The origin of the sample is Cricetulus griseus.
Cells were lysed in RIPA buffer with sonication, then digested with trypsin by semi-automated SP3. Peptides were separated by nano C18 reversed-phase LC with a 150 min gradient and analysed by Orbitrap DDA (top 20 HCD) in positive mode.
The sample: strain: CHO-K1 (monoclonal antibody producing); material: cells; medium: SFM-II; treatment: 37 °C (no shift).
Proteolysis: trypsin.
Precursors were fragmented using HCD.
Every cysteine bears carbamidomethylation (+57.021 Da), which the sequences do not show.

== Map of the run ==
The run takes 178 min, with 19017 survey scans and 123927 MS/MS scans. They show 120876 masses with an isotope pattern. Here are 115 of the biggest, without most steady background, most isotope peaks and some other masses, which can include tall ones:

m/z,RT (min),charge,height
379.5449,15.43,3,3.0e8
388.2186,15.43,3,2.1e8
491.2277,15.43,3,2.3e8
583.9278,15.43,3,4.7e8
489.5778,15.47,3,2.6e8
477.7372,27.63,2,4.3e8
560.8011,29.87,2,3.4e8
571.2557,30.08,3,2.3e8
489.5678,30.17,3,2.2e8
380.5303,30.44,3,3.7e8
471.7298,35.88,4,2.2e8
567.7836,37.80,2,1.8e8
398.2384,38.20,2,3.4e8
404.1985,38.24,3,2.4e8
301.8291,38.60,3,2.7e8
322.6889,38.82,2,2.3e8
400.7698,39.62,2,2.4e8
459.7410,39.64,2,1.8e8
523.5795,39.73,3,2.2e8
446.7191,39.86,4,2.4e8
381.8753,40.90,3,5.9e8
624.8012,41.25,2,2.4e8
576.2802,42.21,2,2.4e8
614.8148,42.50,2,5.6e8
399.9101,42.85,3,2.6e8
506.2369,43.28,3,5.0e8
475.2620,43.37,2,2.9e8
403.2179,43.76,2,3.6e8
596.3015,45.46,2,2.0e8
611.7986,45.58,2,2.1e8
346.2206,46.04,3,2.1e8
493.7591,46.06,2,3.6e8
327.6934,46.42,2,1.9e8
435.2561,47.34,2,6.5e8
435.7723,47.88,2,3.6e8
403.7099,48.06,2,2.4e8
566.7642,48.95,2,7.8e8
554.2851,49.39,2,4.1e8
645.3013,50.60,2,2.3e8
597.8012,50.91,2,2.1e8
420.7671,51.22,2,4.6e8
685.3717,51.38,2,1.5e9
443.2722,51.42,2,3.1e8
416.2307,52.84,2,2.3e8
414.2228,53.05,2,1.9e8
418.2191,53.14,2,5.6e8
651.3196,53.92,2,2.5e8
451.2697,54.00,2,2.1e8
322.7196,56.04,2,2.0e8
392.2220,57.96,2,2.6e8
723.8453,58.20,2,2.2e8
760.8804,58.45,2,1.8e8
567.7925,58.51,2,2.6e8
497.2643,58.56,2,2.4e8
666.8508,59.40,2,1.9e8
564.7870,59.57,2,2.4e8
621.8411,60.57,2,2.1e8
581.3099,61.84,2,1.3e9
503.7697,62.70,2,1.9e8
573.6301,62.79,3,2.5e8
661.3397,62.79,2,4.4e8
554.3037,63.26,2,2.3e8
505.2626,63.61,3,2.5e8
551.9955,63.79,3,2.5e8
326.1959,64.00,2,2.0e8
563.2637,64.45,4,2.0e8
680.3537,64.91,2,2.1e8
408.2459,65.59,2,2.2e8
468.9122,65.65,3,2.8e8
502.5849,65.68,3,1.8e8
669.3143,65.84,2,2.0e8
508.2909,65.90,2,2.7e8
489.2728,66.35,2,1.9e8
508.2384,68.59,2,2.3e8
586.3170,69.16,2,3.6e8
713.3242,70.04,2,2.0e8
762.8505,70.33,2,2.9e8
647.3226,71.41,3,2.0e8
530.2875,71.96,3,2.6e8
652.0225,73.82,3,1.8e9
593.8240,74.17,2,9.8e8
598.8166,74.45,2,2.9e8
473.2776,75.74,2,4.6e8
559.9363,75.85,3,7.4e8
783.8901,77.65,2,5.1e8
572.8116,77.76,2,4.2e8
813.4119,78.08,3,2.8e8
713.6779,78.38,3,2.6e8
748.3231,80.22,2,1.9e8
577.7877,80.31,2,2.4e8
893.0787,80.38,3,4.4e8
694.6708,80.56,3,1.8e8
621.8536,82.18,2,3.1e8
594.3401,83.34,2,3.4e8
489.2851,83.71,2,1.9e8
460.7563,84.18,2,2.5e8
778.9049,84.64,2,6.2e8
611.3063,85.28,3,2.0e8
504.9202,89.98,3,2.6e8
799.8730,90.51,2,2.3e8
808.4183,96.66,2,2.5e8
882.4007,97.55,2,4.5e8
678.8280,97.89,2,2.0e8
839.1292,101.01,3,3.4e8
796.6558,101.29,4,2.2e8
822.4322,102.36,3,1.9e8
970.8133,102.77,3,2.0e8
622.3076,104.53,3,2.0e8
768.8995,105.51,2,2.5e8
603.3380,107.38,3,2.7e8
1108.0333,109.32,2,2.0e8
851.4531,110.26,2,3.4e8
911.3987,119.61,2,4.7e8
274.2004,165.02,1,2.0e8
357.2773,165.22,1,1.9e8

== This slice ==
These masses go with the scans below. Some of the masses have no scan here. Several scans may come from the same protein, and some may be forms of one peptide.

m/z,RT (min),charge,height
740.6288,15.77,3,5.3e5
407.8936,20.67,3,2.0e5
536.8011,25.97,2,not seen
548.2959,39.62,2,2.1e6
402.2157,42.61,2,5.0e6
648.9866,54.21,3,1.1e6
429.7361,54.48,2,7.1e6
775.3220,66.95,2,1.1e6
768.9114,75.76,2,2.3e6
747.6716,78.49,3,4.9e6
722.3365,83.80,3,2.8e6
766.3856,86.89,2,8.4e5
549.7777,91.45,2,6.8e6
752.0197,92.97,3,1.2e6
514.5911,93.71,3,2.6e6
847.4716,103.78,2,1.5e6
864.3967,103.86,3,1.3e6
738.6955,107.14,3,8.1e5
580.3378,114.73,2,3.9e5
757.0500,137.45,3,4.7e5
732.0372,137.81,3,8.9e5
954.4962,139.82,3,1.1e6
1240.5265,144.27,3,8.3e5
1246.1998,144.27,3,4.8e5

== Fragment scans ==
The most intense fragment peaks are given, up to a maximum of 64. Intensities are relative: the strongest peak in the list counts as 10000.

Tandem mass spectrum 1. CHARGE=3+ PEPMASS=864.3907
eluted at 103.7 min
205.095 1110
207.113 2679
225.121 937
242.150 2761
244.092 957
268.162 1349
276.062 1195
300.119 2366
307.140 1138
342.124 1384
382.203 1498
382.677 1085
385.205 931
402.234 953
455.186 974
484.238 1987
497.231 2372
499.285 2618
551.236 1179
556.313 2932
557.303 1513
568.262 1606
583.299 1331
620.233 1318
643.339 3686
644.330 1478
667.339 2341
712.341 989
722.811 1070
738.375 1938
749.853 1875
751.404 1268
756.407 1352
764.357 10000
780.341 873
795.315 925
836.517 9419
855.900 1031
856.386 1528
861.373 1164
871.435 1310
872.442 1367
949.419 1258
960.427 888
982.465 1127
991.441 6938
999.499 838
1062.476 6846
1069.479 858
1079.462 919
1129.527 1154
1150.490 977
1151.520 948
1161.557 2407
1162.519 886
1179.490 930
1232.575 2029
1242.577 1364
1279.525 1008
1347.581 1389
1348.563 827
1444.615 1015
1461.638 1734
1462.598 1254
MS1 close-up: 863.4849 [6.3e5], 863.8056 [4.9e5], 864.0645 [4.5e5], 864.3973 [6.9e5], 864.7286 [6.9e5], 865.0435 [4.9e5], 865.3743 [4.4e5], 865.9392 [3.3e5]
Rank 1: IQPEDMFVCDINEQDISGPPASK as its M+1 isotope (uncertain, 50%) / IQPEDMFVCDIN[Deamidated]EQDISGPPASK (outside chance, 20%) / IQPEDMFVCDINEQ[Deamidated]DISGPPASK (outside chance, 10%)
Source protein: Methylthioribulose-1-phosphate dehydratase (Apip, G3GYY9), if the peptide is right
Peak labels (first sequence): y4 (402.234), y5 (499.285), y6 (556.313), y7 (643.339), y8 (756.407), y9 (871.435), y10 (999.499), y12 (1242.577), b2 (242.150), b7 (861.373), b8 (960.427), b11 (1348.563), b12 (1462.598), y4-NH3 (385.205), y10-NH3 (982.465), y16-H2O²⁺ (856.386), b2-NH3 (225.121), b12-H2O (1444.615), y9 M+1 (872.442)

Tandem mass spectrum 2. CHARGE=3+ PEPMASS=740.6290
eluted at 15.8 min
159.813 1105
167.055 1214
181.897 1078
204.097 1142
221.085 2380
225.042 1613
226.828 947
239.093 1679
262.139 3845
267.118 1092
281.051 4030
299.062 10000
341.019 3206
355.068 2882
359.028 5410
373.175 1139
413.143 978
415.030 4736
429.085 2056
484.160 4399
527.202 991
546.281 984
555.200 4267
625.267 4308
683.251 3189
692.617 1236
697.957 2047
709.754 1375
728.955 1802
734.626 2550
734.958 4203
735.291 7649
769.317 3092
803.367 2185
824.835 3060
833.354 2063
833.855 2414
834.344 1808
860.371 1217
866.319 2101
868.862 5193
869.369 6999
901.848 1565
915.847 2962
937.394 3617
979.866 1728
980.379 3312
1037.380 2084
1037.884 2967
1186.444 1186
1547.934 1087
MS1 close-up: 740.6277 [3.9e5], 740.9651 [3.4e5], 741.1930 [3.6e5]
Rank 1: [Acetyl]-SGCHAQGNCCSRPCGVQDK (secure, 99%)
Source protein: Methylthioribulose-1-phosphate dehydratase (Apip, G3GYY9)
Peak labels: y2 (262.139), y5 (546.281), y7 (803.367), y13²⁺ (769.317), y14²⁺ (833.354), y15²⁺ (868.862), y16²⁺ (937.394), y16³⁺ (625.267), b4 (484.160), b5 (555.200), b6 (683.251), b15²⁺ (866.319), b16²⁺ (915.847), b17²⁺ (979.866), b18²⁺ (1037.380), y3-NH3 (373.175), y14-NH3²⁺ (824.835), a5 (527.202), parent-H2O³⁺ (734.626), parent-NH3³⁺ (734.958), parent-NH3³⁺ M+1 (735.291), y14²⁺ M+1 (833.855), y15²⁺ M+1 (869.369), b18²⁺ M+1 (1037.884)

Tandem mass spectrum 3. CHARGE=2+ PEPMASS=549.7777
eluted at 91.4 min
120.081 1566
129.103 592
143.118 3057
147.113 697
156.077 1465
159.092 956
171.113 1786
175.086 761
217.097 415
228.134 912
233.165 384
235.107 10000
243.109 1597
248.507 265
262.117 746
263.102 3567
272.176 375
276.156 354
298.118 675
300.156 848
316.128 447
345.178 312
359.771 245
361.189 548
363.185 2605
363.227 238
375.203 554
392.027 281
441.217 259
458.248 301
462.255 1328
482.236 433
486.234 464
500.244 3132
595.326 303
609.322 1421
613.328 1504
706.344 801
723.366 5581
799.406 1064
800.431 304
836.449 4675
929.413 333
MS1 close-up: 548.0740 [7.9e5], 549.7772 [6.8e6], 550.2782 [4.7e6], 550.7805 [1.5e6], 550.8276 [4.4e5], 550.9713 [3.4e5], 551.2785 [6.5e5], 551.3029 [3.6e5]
Rank 1: DFINFVSEK (secure, 99%)
Source protein: Thioredoxin-related transmembrane protein 1 (Tmx1, G3ILB1)
Peak labels: y1 (147.113), y2 (276.156), y3 (363.185), y4 (462.255), y5 (609.322), y6 (723.366), y7 (836.449), b2 (263.102), y1-H2O (129.103), y3-H2O (345.178), y6-NH3 (706.344), a2 (235.107), int IN (228.134), int NF (262.117), int NFV (361.189), int FIN (375.203), Imm-F (120.081)

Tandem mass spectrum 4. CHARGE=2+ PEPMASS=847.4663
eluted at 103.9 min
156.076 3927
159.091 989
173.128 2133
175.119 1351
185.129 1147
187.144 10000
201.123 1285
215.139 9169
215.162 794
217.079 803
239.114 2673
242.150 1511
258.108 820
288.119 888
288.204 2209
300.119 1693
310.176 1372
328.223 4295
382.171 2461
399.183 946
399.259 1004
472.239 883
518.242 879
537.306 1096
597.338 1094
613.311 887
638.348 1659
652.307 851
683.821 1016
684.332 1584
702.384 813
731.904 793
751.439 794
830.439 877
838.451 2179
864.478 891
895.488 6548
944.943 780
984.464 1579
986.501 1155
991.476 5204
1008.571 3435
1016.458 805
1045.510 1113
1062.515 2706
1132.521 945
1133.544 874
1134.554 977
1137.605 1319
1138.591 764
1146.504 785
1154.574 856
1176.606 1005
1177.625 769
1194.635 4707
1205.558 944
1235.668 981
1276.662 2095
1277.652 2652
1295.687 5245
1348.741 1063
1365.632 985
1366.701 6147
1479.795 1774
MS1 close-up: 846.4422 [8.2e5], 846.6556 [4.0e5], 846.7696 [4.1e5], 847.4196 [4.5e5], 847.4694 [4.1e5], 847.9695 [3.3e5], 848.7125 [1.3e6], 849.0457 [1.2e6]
Rank 1: TILATGELGSLTNIYK (secure, 99%)
Source protein: Deoxyribose-phosphate aldolase (Dera, A0A8C2MX69)
Peak labels: y2 (310.176), y4 (537.306), y5 (638.348), y6 (751.439), y7 (838.451), y8 (895.488), y9 (1008.571), y10 (1137.605), y11 (1194.635), y12 (1295.687), y13 (1366.701), y14 (1479.795), b2 (215.139), b3 (328.223), b4 (399.259), y11-H2O (1176.606), y11-NH3 (1177.625), y12-H2O (1277.652), y14-NH3²⁺ (731.904), a2 (187.144), int SL-CO (173.128), int LA (185.129), int SL (201.123), int TGE (288.119)

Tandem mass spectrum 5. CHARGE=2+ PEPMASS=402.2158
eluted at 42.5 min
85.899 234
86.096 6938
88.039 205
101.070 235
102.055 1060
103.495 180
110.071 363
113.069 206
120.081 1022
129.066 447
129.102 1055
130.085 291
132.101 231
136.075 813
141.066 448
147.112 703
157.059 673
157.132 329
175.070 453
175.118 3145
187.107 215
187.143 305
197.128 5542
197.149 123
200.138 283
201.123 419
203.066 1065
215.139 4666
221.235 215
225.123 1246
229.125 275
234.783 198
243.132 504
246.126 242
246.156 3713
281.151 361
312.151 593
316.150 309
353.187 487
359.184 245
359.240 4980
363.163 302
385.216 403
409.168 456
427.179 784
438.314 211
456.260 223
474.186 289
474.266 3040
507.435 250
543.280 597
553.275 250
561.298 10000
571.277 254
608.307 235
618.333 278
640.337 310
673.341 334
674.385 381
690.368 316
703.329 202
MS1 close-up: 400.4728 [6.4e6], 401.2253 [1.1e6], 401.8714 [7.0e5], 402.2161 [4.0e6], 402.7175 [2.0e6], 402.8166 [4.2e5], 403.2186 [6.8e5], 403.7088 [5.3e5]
Rank 1: ELSDLAR (secure, 99%)
Source protein: E2 ubiquitin-conjugating enzyme (H671_1g2193, A0A061IK13)
Peak labels: y1 (175.118), y2 (246.156), y3 (359.240), y4 (474.266), y5 (561.298), y5²⁺ (281.151), y6 (674.385), b2 (243.132), y4-H2O (456.260), b2-H2O (225.123), b3-H2O (312.151), b4-H2O (427.179), a1 (102.055), a2 (215.139), int SD-CO (175.070), int LS (201.123), int SD (203.066), int LSD (316.150), Imm-L/I (86.096), Imm-D (88.039)

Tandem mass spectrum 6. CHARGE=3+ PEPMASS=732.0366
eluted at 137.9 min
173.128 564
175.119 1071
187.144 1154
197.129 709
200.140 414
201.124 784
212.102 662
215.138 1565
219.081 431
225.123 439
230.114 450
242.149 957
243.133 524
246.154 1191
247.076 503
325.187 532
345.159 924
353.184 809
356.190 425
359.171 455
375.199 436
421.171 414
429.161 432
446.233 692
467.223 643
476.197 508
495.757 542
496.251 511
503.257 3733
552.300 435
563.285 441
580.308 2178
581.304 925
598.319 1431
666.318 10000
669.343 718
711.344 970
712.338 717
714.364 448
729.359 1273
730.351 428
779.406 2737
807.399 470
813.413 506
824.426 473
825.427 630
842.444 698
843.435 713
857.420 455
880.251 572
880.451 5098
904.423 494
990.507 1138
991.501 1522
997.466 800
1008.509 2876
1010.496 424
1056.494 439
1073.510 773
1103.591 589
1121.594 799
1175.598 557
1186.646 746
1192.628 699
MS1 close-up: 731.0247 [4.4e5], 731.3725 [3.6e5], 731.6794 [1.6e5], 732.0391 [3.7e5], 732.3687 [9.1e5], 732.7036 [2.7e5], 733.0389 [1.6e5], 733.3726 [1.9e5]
Rank 1: no peptide assigned

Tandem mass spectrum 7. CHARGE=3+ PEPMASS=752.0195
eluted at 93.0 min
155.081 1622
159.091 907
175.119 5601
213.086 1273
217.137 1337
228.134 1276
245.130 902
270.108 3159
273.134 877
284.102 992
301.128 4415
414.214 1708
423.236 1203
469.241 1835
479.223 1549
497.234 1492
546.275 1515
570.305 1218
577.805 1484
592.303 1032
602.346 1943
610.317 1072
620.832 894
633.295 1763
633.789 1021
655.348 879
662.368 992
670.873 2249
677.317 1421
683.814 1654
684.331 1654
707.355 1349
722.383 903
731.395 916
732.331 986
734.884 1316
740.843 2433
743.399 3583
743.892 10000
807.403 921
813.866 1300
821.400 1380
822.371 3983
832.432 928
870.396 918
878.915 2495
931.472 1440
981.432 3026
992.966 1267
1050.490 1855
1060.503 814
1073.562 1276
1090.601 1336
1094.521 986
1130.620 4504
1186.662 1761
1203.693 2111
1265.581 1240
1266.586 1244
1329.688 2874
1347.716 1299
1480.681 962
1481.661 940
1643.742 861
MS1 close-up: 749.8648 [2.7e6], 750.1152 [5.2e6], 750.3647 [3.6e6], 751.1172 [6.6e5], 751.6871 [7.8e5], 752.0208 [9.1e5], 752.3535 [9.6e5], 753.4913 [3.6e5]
Rank 1: GPDGGLLYNTGNICNHFFTR as its M+1 isotope (secure, 99%)
Source protein: UDP-N-acetylhexosamine pyrophosphorylase-like protein 1 (I79_023952, G3IJB9)
Peak labels: y1 (175.119), y3 (423.236), y4 (570.305), y5 (707.355), y6 (821.400), y7 (981.432), y8 (1094.521), y10 (1265.581), y10²⁺ (633.295), y11²⁺ (683.814), y12 (1480.681), y12²⁺ (740.843), y13 (1643.742), y13²⁺ (822.371), y14²⁺ (878.915), b2 (155.081), b3 (270.108), b6 (497.234), b7 (610.317), y12-NH3²⁺ (732.331), y13-NH3²⁺ (813.866), b6-H2O (479.223), b7-H2O (592.303), b9-NH3 (870.396), a6 (469.241), int GGL (228.134), y10 M+1 (1266.586)

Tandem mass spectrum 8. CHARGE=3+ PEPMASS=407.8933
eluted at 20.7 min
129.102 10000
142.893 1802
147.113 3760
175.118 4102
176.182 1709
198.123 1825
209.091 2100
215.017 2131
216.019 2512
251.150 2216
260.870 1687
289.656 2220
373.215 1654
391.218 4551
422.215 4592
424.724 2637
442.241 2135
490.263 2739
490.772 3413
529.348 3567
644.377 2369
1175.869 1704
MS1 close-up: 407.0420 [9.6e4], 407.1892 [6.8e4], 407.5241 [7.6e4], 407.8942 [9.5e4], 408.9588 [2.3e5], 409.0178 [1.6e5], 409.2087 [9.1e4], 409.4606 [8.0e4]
Rank 1: NKPTHDILQR (secure, 99%)
Source protein: Phosphorylase b kinase regulatory subunit (Phkb, A0A9J7FND9)
Peak labels: y1 (175.118), y4 (529.348), y5 (644.377), y6²⁺ (391.218), y8²⁺ (490.263), b5²⁺ (289.656)

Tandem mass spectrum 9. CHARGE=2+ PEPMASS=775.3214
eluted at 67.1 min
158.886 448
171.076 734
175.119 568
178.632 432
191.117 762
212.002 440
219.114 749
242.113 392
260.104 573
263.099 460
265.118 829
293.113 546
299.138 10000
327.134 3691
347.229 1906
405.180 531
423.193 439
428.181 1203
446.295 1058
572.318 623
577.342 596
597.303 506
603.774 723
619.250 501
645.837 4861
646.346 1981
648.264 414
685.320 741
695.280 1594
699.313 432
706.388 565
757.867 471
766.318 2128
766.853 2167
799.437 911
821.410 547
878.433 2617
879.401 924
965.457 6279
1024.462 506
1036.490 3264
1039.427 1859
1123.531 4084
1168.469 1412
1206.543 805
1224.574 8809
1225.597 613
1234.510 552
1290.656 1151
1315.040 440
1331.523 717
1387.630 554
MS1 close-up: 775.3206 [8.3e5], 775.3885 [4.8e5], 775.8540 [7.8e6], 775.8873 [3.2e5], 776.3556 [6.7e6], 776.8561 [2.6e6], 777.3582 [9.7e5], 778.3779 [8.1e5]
Rank 1: AFYECLASCEGSR (probable, 90%)
Source protein: Cartilage-associated protein (Crtap, A0A9J7FY62)
Peak labels: y1 (175.119), y6 (695.280), y7 (766.318), y8 (879.401), y9 (1039.427), y10 (1168.469), b2 (219.114), a2 (191.117)

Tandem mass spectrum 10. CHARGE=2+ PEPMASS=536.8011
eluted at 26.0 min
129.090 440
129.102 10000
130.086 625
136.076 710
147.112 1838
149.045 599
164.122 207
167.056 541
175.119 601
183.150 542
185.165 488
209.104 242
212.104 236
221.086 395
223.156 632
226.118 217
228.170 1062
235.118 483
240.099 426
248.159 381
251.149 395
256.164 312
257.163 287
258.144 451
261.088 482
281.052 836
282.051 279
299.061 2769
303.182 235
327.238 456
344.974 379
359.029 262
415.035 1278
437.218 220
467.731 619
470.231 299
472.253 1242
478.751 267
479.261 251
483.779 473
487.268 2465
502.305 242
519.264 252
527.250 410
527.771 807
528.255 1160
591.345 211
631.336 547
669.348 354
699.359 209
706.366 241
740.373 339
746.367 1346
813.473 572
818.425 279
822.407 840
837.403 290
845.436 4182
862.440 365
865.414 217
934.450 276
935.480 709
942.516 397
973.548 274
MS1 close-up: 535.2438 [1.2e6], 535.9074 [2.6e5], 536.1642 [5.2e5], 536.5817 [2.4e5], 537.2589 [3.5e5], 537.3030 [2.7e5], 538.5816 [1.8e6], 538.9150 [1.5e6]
Rank 1: VKVDENLQK (probable, 95%)
Source protein: Cyclin-dependent kinase 12 (Cdk12, A0A9J7JTL3)
Peak labels: y1 (147.112), y4 (502.305), y5 (631.336), y6 (746.367), y7 (845.436), y8²⁺ (487.268), b2 (228.170), b3 (327.238), y1-H2O (129.102), y1-NH3 (130.086), y2-NH3 (258.144), y8-NH3²⁺ (478.751)

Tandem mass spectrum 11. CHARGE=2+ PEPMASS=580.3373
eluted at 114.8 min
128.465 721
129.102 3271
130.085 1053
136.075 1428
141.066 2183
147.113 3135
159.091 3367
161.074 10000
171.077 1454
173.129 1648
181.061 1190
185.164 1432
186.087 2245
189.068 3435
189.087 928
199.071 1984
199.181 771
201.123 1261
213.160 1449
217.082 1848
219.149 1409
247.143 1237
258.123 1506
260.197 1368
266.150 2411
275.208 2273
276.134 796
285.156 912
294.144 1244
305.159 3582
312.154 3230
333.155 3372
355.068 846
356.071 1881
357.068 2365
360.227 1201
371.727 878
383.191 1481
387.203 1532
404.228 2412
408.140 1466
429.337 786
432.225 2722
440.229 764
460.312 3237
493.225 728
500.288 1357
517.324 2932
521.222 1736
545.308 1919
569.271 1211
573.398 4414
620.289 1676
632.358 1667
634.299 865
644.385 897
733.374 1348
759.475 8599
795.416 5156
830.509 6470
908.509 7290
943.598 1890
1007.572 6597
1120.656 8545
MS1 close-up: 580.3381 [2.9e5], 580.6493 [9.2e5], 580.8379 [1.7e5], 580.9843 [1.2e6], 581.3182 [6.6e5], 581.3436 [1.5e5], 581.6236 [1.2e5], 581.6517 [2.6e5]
Rank 1: ESLAWLSLIK (secure, 99%)
Source protein: Deoxyribose-phosphate aldolase (Dera, A0A8C2MX69)
Peak labels: y1 (147.113), y2 (260.197), y4 (460.312), y5 (573.398), y6 (759.475), y7 (830.509), y8 (943.598), b2 (217.082), y1-H2O (129.102), y1-NH3 (130.085), y6-NH3²⁺ (371.727), b2-H2O (199.071), b3-H2O (312.154), b4-H2O (383.191), b5-H2O (569.271), a2 (189.087), int WLS (387.203), int WLSL (500.288), Imm-W (159.091)
Probably co-isolated: GMGGAFVLVLYDEIKK/3 at m/z 580.65, with b2 (189.068), y2 (275.208), b7 (620.289), y5 (632.358), b8 (733.374), y7 (908.509), y8 (1007.572), y9 (1120.656)

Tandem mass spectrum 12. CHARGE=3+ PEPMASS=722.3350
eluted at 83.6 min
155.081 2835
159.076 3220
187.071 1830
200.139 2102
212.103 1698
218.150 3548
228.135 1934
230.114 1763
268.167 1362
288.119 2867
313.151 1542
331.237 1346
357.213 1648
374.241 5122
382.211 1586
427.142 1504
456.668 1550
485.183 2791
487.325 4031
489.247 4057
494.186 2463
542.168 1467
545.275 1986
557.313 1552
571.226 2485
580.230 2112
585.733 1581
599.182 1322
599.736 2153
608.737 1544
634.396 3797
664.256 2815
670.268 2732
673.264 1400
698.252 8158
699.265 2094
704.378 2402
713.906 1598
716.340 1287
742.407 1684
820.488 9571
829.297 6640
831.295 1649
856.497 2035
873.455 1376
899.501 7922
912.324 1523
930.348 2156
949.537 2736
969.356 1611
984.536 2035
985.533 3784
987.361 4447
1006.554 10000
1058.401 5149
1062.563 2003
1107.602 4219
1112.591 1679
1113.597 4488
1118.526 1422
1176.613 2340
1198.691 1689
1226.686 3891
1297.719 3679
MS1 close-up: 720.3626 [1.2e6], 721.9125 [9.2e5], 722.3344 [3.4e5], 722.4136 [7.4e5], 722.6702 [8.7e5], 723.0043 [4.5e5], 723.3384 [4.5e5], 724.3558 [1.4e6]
Rank 1: CEHDGVMTGATGEVSFINIK (secure, 99%)
Source protein: Eukaryotic translation initiation factor 3 subunit D (Eif3d, A0A061IEG5)
Peak labels: y3 (374.241), y4 (487.325), y5 (634.396), y7 (820.488), y8 (949.537), y9 (1006.554), y10 (1107.602), b3 (427.142), b4 (542.168), b5 (599.182), b6 (698.252), b7 (829.297), b8 (930.348), b9 (987.361), b9²⁺ (494.186), b10 (1058.401), b11²⁺ (580.230), b12²⁺ (608.737), b13²⁺ (673.264), y3-NH3 (357.213), b8-H2O (912.324), b8-H2O²⁺ (456.668), b9-H2O (969.356), b9-H2O²⁺ (485.183), b11-H2O²⁺ (571.226), b12-H2O²⁺ (599.736), b13-H2O²⁺ (664.256), parent-H2O³⁺ (716.340), int TG (159.076), int GE (187.071), int IN-CO (200.139), int TGA-H2O (212.103), int IN (228.135), int TGA (230.114), int TGE (288.119)
Probably co-isolated: IRLEETLEQLAK/2 at m/z 721.91, with y2 (218.150), y3 (331.237), b6 (742.407), b8 (984.536), b9 (1112.591)

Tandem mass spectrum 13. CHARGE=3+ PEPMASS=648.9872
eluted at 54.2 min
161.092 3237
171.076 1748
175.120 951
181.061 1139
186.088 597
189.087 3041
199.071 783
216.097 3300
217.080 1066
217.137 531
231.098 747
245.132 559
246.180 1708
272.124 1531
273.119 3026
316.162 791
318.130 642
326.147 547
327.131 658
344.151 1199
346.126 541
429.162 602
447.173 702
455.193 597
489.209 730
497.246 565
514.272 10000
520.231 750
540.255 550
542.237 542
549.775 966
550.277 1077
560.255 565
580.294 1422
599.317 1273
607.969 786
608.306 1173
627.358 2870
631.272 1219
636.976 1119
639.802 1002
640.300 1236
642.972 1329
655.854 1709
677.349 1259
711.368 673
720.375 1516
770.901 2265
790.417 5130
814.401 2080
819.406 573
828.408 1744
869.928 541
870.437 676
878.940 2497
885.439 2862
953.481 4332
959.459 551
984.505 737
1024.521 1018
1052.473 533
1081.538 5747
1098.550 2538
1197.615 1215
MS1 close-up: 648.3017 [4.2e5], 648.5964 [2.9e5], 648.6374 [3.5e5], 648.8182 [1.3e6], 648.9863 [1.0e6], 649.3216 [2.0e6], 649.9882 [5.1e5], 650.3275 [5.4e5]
Rank 1: STTDTELVNVAHSNTEVK (secure, 99%)
Source protein: Cyclin-dependent kinase 12 (Cdk12, A0A9J7JTL3)
Peak labels: y2 (246.180), y6 (677.349), y7 (814.401), y8 (885.439), y9 (984.505), y10 (1098.550), y10²⁺ (549.775), y11 (1197.615), y11²⁺ (599.317), y12²⁺ (655.854), y13²⁺ (720.375), y14²⁺ (770.901), y15²⁺ (828.408), y16²⁺ (878.940), b2 (189.087), y10-NH3 (1081.538), y13-H2O²⁺ (711.368), y15-H2O²⁺ (819.406), y16-H2O²⁺ (869.928), y16-NH3²⁺ (870.437), b2-H2O (171.076), b3-H2O (272.124), a2 (161.092), int TD-H2O (199.071), int NT (216.097), int TD (217.080), int TE (231.098), int TTD (318.130), int DTE (346.126), int TDTE (447.173), y10²⁺ M+1 (550.277)

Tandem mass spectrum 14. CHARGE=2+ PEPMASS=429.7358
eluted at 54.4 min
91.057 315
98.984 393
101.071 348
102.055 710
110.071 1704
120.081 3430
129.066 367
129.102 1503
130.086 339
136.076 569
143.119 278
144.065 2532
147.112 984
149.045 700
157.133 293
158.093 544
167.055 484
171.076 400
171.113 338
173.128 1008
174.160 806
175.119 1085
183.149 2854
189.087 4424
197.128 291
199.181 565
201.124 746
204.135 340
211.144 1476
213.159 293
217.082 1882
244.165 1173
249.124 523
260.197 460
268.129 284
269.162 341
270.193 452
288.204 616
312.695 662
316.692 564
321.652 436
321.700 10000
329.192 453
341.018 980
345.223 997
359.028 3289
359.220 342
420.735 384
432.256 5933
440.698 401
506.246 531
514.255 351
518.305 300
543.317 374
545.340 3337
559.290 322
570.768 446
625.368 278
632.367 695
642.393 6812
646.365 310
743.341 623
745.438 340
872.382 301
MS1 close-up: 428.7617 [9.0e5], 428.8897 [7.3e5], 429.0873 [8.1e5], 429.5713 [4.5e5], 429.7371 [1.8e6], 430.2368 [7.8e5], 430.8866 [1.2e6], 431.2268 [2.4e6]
Rank 1: DTPLSGIR (secure, 98%)
Source protein: Thioredoxin-related transmembrane protein 1 (Tmx1, G3ILB1)
Peak labels: y1 (175.119), y2 (288.204), y3 (345.223), y4 (432.256), y5 (545.340), y6 (642.393), y6²⁺ (321.700), b2 (217.082), b5 (514.255), y1-NH3 (158.093), y2-H2O (270.193), y6-NH3 (625.368), y6-H2O²⁺ (312.695), a2 (189.087), parent-H2O²⁺ (420.735), int GI-CO (143.119), int GI (171.113), int LS-CO (173.128), int PL-CO (183.149), int LS (201.124), int PL (211.144)

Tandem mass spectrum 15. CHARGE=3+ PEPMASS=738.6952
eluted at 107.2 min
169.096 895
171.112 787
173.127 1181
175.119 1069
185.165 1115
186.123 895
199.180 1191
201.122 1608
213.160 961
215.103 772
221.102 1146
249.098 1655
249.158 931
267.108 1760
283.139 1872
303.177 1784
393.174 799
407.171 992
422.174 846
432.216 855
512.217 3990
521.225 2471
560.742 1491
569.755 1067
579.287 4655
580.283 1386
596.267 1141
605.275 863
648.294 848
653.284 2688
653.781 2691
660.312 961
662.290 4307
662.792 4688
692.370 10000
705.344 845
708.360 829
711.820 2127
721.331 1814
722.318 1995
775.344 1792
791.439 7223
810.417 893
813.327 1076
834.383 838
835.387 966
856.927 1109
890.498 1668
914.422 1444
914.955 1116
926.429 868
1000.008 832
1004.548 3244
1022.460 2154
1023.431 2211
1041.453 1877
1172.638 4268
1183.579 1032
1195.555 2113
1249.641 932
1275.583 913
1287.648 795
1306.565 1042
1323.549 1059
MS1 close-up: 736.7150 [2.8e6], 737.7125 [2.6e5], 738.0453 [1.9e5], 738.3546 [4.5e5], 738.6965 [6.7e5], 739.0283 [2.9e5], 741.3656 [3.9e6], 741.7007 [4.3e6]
Rank 1: EHDFFHLDPANVVLFEQR as its M+1 isotope (secure, 99%)
Source protein: UDP-N-acetylhexosamine pyrophosphorylase-like protein 1 (I79_023952, G3IJB9)
Peak labels: y1 (175.119), y2 (303.177), y3 (432.216), y4 (579.287), y5 (692.370), y6 (791.439), y7 (890.498), y8 (1004.548), y10 (1172.638), y11 (1287.648), b2 (267.108), b6 (813.327), b6²⁺ (407.171), b7 (926.429), b8 (1041.453), b8²⁺ (521.225), b9²⁺ (569.755), b10²⁺ (605.275), b11 (1323.549), b11²⁺ (662.290), b12²⁺ (711.820), b2-H2O (249.098), b8-H2O (1023.431), b8-H2O²⁺ (512.217), b9-H2O²⁺ (560.742), b10-H2O²⁺ (596.267), b11-NH3 (1306.565), b11-H2O²⁺ (653.284), b11-NH3²⁺ (653.781), int PA (169.096), int VL-CO (185.165), int VL (213.160), int PAN (283.139), b11²⁺ M+1 (662.792)

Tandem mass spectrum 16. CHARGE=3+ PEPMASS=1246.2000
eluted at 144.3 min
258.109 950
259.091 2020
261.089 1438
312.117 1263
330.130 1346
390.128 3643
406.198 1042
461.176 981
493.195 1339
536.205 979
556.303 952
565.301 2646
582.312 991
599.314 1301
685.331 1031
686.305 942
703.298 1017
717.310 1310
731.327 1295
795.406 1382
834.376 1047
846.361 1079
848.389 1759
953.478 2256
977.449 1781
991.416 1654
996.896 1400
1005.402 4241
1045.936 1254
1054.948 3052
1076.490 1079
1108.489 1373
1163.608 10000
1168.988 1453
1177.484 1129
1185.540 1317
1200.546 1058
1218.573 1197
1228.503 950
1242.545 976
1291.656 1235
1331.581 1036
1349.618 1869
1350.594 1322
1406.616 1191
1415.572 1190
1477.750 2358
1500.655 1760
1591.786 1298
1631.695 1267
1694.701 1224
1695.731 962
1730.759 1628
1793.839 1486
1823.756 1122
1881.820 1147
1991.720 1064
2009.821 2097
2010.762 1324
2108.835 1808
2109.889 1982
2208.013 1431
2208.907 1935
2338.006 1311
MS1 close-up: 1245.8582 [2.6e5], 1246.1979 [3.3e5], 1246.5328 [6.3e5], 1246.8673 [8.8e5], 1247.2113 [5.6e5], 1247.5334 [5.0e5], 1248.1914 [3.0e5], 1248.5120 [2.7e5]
Rank 1: ELYSFAQEHLMDDDEGEVVEYVDDLLEM[Oxidation]EEAG as its M+1 isotope (probable, 85%)
Source protein: Cartilage-associated protein (Crtap, A0A9J7FY62)
Peak labels: b3 (406.198), b10 (1218.573), b11 (1349.618), b14 (1694.701), b15 (1823.756), b17 (2009.821), b17²⁺ (1005.402), b18 (2108.835), b18²⁺ (1054.948), b20²⁺ (1168.988), b29²⁺ (1730.759), y3-H2O (258.109), b10-H2O (1200.546), b17-NH3²⁺ (996.896), b18-H2O²⁺ (1045.936), int VDD (330.130), int YVDD (493.195)

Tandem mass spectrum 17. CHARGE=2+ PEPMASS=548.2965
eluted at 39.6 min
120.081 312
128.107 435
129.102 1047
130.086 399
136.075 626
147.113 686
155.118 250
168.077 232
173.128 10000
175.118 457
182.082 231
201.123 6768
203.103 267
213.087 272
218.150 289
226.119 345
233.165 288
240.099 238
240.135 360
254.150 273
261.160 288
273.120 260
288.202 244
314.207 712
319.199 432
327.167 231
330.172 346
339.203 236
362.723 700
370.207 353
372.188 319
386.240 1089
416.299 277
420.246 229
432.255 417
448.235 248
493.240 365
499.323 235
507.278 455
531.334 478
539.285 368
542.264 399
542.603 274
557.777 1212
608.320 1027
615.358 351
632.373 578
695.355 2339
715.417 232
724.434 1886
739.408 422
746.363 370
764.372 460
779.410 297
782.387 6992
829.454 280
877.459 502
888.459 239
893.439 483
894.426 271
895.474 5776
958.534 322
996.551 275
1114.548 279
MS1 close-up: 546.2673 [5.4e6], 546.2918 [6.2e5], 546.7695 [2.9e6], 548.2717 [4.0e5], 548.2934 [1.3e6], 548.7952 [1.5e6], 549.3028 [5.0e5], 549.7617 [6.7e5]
Rank 1: SLLSSTSTTAK (secure, 99%)
Source protein: Protein phosphatase 1 regulatory subunit (A0A8C2MD94)
Peak labels: y1 (147.113), y2 (218.150), y3 (319.199), y4 (420.246), y5 (507.278), y6 (608.320), y7 (695.355), y8 (782.387), y9 (895.474), y9²⁺ (448.235), b2 (201.123), b3 (314.207), y1-H2O (129.102), y1-NH3 (130.086), y8-H2O (764.372), y9-H2O (877.459), a2 (173.128), parent-H2O²⁺ (539.285), int TT (203.103)

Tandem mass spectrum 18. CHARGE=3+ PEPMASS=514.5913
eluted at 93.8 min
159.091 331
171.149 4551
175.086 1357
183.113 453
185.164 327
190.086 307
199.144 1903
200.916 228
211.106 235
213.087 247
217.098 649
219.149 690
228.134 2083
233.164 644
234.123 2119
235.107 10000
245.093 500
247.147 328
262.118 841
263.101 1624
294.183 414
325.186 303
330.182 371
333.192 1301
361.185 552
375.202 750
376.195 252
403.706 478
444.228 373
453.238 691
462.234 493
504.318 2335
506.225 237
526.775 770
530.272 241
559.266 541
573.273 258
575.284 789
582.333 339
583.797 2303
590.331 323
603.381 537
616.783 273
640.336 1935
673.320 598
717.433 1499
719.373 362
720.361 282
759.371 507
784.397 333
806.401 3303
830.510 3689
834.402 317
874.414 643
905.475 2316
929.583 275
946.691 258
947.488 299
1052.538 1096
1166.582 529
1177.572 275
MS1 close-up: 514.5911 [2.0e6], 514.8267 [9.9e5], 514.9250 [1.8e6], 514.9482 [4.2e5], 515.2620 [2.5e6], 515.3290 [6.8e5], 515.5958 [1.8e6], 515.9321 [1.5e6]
Against scan 3, the neutral mass is about 443.21 Da heavier. The peaks in common include that scan's b2. Moved by the same mass: that scan's y1 to 590.331 (y4 here), y2 to 719.373 (y5 here), y3 to 806.401 (y6 here), y4 to 905.475 (y7 here), y5 to 1052.538 (y8 here).
Rank 1: DFINFVSEKEWK (secure, 99%)
Source protein: Thioredoxin-related transmembrane protein 1 (Tmx1, G3ILB1)
Peak labels: y2 (333.192), y3 (462.234), y4 (590.331), y5 (719.373), y6 (806.401), y6²⁺ (403.706), y7 (905.475), y7²⁺ (453.238), y8 (1052.538), y8²⁺ (526.775), y9 (1166.582), y9²⁺ (583.797), y10²⁺ (640.336), b2 (263.101), y3-H2O (444.228), y9-NH3²⁺ (575.284), b2-H2O (245.093), a2 (235.107), int IN (228.134), int NF-CO (234.123), int NF (262.118), int NFV (361.185), int FIN (375.202), Imm-W (159.091)
Probably co-isolated: VVINVPIFK/2 at m/z 514.83, with b2 (199.144), y2 (294.183), y4 (504.318), y6 (717.433), y7 (830.510), y8 (929.583)

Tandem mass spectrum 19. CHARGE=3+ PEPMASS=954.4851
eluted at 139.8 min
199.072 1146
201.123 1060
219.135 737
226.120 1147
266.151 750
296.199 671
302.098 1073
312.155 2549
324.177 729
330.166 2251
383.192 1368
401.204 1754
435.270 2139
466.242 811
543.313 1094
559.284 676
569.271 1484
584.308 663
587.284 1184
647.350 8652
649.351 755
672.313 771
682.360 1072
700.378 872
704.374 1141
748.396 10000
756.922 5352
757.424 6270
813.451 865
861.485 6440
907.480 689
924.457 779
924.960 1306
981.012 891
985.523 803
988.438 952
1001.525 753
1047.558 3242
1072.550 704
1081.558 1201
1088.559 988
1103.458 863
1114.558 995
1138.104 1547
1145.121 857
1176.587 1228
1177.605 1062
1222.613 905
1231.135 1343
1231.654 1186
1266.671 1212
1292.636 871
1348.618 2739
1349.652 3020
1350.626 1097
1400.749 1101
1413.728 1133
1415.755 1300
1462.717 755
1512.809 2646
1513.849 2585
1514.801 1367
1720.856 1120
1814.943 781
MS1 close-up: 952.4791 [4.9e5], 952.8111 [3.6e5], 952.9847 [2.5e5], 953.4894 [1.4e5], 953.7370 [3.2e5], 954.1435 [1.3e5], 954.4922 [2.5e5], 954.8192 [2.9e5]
Rank 1: no confident match

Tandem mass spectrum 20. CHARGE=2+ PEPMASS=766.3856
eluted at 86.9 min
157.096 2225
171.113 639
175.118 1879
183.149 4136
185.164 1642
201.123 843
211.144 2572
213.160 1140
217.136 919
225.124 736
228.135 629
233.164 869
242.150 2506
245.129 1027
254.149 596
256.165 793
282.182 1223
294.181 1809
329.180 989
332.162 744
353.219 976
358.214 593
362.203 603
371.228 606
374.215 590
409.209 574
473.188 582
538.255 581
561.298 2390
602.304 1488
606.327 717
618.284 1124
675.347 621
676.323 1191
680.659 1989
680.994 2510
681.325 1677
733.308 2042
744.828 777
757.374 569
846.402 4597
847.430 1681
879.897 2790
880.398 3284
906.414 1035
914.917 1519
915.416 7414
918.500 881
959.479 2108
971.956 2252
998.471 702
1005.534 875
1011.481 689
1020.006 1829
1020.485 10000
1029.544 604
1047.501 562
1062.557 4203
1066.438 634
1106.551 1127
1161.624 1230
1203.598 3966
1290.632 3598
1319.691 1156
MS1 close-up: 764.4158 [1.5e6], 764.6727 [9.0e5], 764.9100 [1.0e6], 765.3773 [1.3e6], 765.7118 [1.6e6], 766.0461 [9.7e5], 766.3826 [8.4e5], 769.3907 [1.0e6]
Rank 1: LQSPFILDEDQAR (secure, 99%)
Source protein: UDP-N-acetylhexosamine pyrophosphorylase-like protein 1 (I79_023952, G3IJB9)
Peak labels: y1 (175.118), y3 (374.215), y5 (618.284), y6 (733.308), y7 (846.402), y8 (959.479), y9 (1106.551), y10 (1203.598), y10²⁺ (602.304), y11 (1290.632), b2 (242.150), b3 (329.180), b2-NH3 (225.124), b4-NH3 (409.209), int SPF (332.162), int PFI (358.214), int LDED (473.188)

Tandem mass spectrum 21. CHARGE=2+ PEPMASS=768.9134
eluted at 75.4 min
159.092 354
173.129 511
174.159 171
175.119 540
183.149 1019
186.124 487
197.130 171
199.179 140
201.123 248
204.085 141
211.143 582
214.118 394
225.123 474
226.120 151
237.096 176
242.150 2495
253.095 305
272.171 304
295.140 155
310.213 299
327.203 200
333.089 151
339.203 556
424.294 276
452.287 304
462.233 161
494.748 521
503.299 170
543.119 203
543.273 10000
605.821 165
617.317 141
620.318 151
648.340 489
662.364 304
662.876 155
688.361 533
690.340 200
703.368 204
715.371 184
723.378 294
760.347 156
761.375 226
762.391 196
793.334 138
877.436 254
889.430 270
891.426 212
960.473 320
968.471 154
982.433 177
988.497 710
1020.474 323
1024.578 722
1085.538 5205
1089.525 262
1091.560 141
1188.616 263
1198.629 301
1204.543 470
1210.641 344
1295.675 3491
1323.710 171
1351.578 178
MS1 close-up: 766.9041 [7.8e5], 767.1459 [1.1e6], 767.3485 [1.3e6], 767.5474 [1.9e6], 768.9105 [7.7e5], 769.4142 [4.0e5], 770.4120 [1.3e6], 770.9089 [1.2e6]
Rank 1: LQPLPPECVGSAIR (secure, 99%)
Source protein: UDP-N-acetylhexosamine pyrophosphorylase-like protein 1 (I79_023952, G3IJB9)
Peak labels: y1 (175.119), y5 (503.299), y7 (762.391), y8 (891.426), y9 (988.497), y9²⁺ (494.748), y10 (1085.538), y10²⁺ (543.273), y11 (1198.629), y12 (1295.675), y12²⁺ (648.340), b2 (242.150), b3 (339.203), b4 (452.287), b10 (1091.560), y13-H2O²⁺ (703.368), b2-NH3 (225.123), a4 (424.294), int PL-CO (183.149), int PL (211.143), int QP (226.120)

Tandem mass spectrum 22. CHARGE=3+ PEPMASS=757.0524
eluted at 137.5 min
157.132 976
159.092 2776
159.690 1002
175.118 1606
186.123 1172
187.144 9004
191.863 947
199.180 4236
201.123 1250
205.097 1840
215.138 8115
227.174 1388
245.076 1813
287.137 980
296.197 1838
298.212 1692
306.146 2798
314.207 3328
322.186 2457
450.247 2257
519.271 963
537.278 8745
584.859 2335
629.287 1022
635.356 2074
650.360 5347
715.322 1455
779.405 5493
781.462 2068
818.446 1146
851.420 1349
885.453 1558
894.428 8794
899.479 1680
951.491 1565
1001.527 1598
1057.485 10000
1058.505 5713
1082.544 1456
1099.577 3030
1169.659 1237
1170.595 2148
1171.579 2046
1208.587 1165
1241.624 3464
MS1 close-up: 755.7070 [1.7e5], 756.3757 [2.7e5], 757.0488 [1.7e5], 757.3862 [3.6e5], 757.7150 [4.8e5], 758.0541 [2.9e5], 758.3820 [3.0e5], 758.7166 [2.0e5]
Rank 1: TLVLTGQWEALYDEISQFR (secure, 99%)
Source protein: Deoxyribose-phosphate aldolase (Dera, A0A8C2MX69)
Peak labels: y1 (175.118), y2 (322.186), y3 (450.247), y4 (537.278), y5 (650.360), y6 (779.405), y7 (894.428), y8 (1057.485), y10 (1241.624), b2 (215.138), b3 (314.207), b10 (1099.577), y4-H2O (519.271), b3-H2O (296.197), b10-NH3 (1082.544), a2 (187.144), int IS (201.123), int DE (245.076), int TGQ (287.137), Imm-W (159.092)

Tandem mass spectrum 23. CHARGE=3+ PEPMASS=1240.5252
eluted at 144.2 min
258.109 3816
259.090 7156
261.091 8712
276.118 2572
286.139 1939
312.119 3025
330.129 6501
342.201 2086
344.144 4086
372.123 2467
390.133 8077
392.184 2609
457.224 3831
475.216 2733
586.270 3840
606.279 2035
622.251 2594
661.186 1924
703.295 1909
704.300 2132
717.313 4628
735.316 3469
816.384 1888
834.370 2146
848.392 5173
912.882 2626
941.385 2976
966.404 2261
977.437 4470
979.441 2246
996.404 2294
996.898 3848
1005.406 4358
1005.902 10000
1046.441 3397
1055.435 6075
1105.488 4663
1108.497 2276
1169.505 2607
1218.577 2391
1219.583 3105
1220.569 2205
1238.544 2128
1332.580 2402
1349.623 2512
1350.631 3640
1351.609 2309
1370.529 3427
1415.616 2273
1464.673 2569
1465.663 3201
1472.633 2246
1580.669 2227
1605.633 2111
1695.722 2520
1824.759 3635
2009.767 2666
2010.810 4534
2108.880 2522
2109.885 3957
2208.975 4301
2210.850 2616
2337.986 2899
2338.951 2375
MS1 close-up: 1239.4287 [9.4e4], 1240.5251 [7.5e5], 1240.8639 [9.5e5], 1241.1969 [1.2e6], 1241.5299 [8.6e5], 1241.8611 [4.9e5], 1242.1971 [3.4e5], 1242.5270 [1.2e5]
Rank 1: ELYSFAQEHLMDDDEGEVVEYVDDLLEMEEAG (uncertain, 60%)
Source protein: Cartilage-associated protein (Crtap, A0A9J7FY62), if the peptide is right
Peak labels: y3 (276.118), b9 (1105.488), b10 (1218.577), b11 (1349.623), b12 (1464.673), b17 (2009.767), b17²⁺ (1005.406), b18 (2108.880), y3-H2O (258.109), b4-H2O (475.216), b11-NH3 (1332.580), b17-H2O²⁺ (996.404), b17-NH3²⁺ (996.898), b18-NH3²⁺ (1046.441), b17²⁺ M+1 (1005.902), b10 M+1 (1219.583), b11 M+1 (1350.631), b18 M+1 (2109.885)

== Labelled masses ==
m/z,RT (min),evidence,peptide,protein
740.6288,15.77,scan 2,[Acetyl]-SGCHAQGNCCSRPCGVQDK,Apip
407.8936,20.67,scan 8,NKPTHDILQR,Phkb
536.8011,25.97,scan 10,VKVDENLQK,Cdk12
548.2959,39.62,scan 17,SLLSSTSTTAK,Protein phosphatase 1 regulatory subunit (A0A8C2MD94)
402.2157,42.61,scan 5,ELSDLAR,E2 ubiquitin-conjugating enzyme (A0A061IK13)
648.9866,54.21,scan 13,STTDTELVNVAHSNTEVK,Cdk12
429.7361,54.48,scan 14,DTPLSGIR,Tmx1
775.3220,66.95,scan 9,AFYECLASCEGSR,Crtap
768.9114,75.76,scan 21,LQPLPPECVGSAIR,UDP-N-acetylhexosamine pyrophosphorylase-like protein 1 (G3IJB9)
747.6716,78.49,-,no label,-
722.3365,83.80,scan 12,CEHDGVMTGATGEVSFINIK,Eif3d
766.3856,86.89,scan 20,LQSPFILDEDQAR,UDP-N-acetylhexosamine pyrophosphorylase-like protein 1 (G3IJB9)
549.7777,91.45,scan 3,DFINFVSEK,Tmx1
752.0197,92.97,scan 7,GPDGGLLYNTGNICNHFFTR as its M+1 isotope,UDP-N-acetylhexosamine pyrophosphorylase-like protein 1 (G3IJB9)
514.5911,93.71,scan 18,DFINFVSEKEWK,Tmx1
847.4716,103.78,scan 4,TILATGELGSLTNIYK,Dera
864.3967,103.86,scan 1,IQPEDMFVCDINEQDISGPPASK as its M+1 isotope (only a guess),"Apip, if the peptide is right"
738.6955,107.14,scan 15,EHDFFHLDPANVVLFEQR as its M+1 isotope,UDP-N-acetylhexosamine pyrophosphorylase-like protein 1 (G3IJB9)
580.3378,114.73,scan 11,ESLAWLSLIK,Dera
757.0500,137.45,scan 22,TLVLTGQWEALYDEISQFR,Dera
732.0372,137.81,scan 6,no label,-
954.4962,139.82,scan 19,no label,-
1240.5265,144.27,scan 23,ELYSFAQEHLMDDDEGEVVEYVDDLLEMEEAG (uncertain),"Crtap, if the peptide is right"
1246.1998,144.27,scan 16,ELYSFAQEHLMDDDEGEVVEYVDDLLEM[Oxidation]EEAG as its M+1 isotope,Crtap

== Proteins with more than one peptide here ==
- Scans 3, 14 and 18: 3 peptides of Thioredoxin-related transmembrane protein 1 (Tmx1, G3ILB1). These scans cover residues 122-133 and 258-265 of its 278 residues.
- Scans 4, 11 and 22: 3 peptides of Deoxyribose-phosphate aldolase (Dera, A0A8C2MX69). These scans cover residues 161-179, 189-204 and 264-273 of its 318 residues.
- Scans 7, 15, 20 and 21: 4 peptides of UDP-N-acetylhexosamine pyrophosphorylase-like protein 1 (I79_023952, G3IJB9). These scans cover residues 71-84, 183-200, 319-338 and 504-516 of its 523 residues.
- Scans 9 and 16: 2 peptides of Cartilage-associated protein (Crtap, A0A9J7FY62). These scans cover residues 311-323 and 442-473 of its 473 residues. Scan 23 may belong here too.
- Scans 10 and 13: 2 peptides of Cyclin-dependent kinase 12 (Cdk12, A0A9J7JTL3). These scans cover residues 453-470 and 478-486 of its 1486 residues.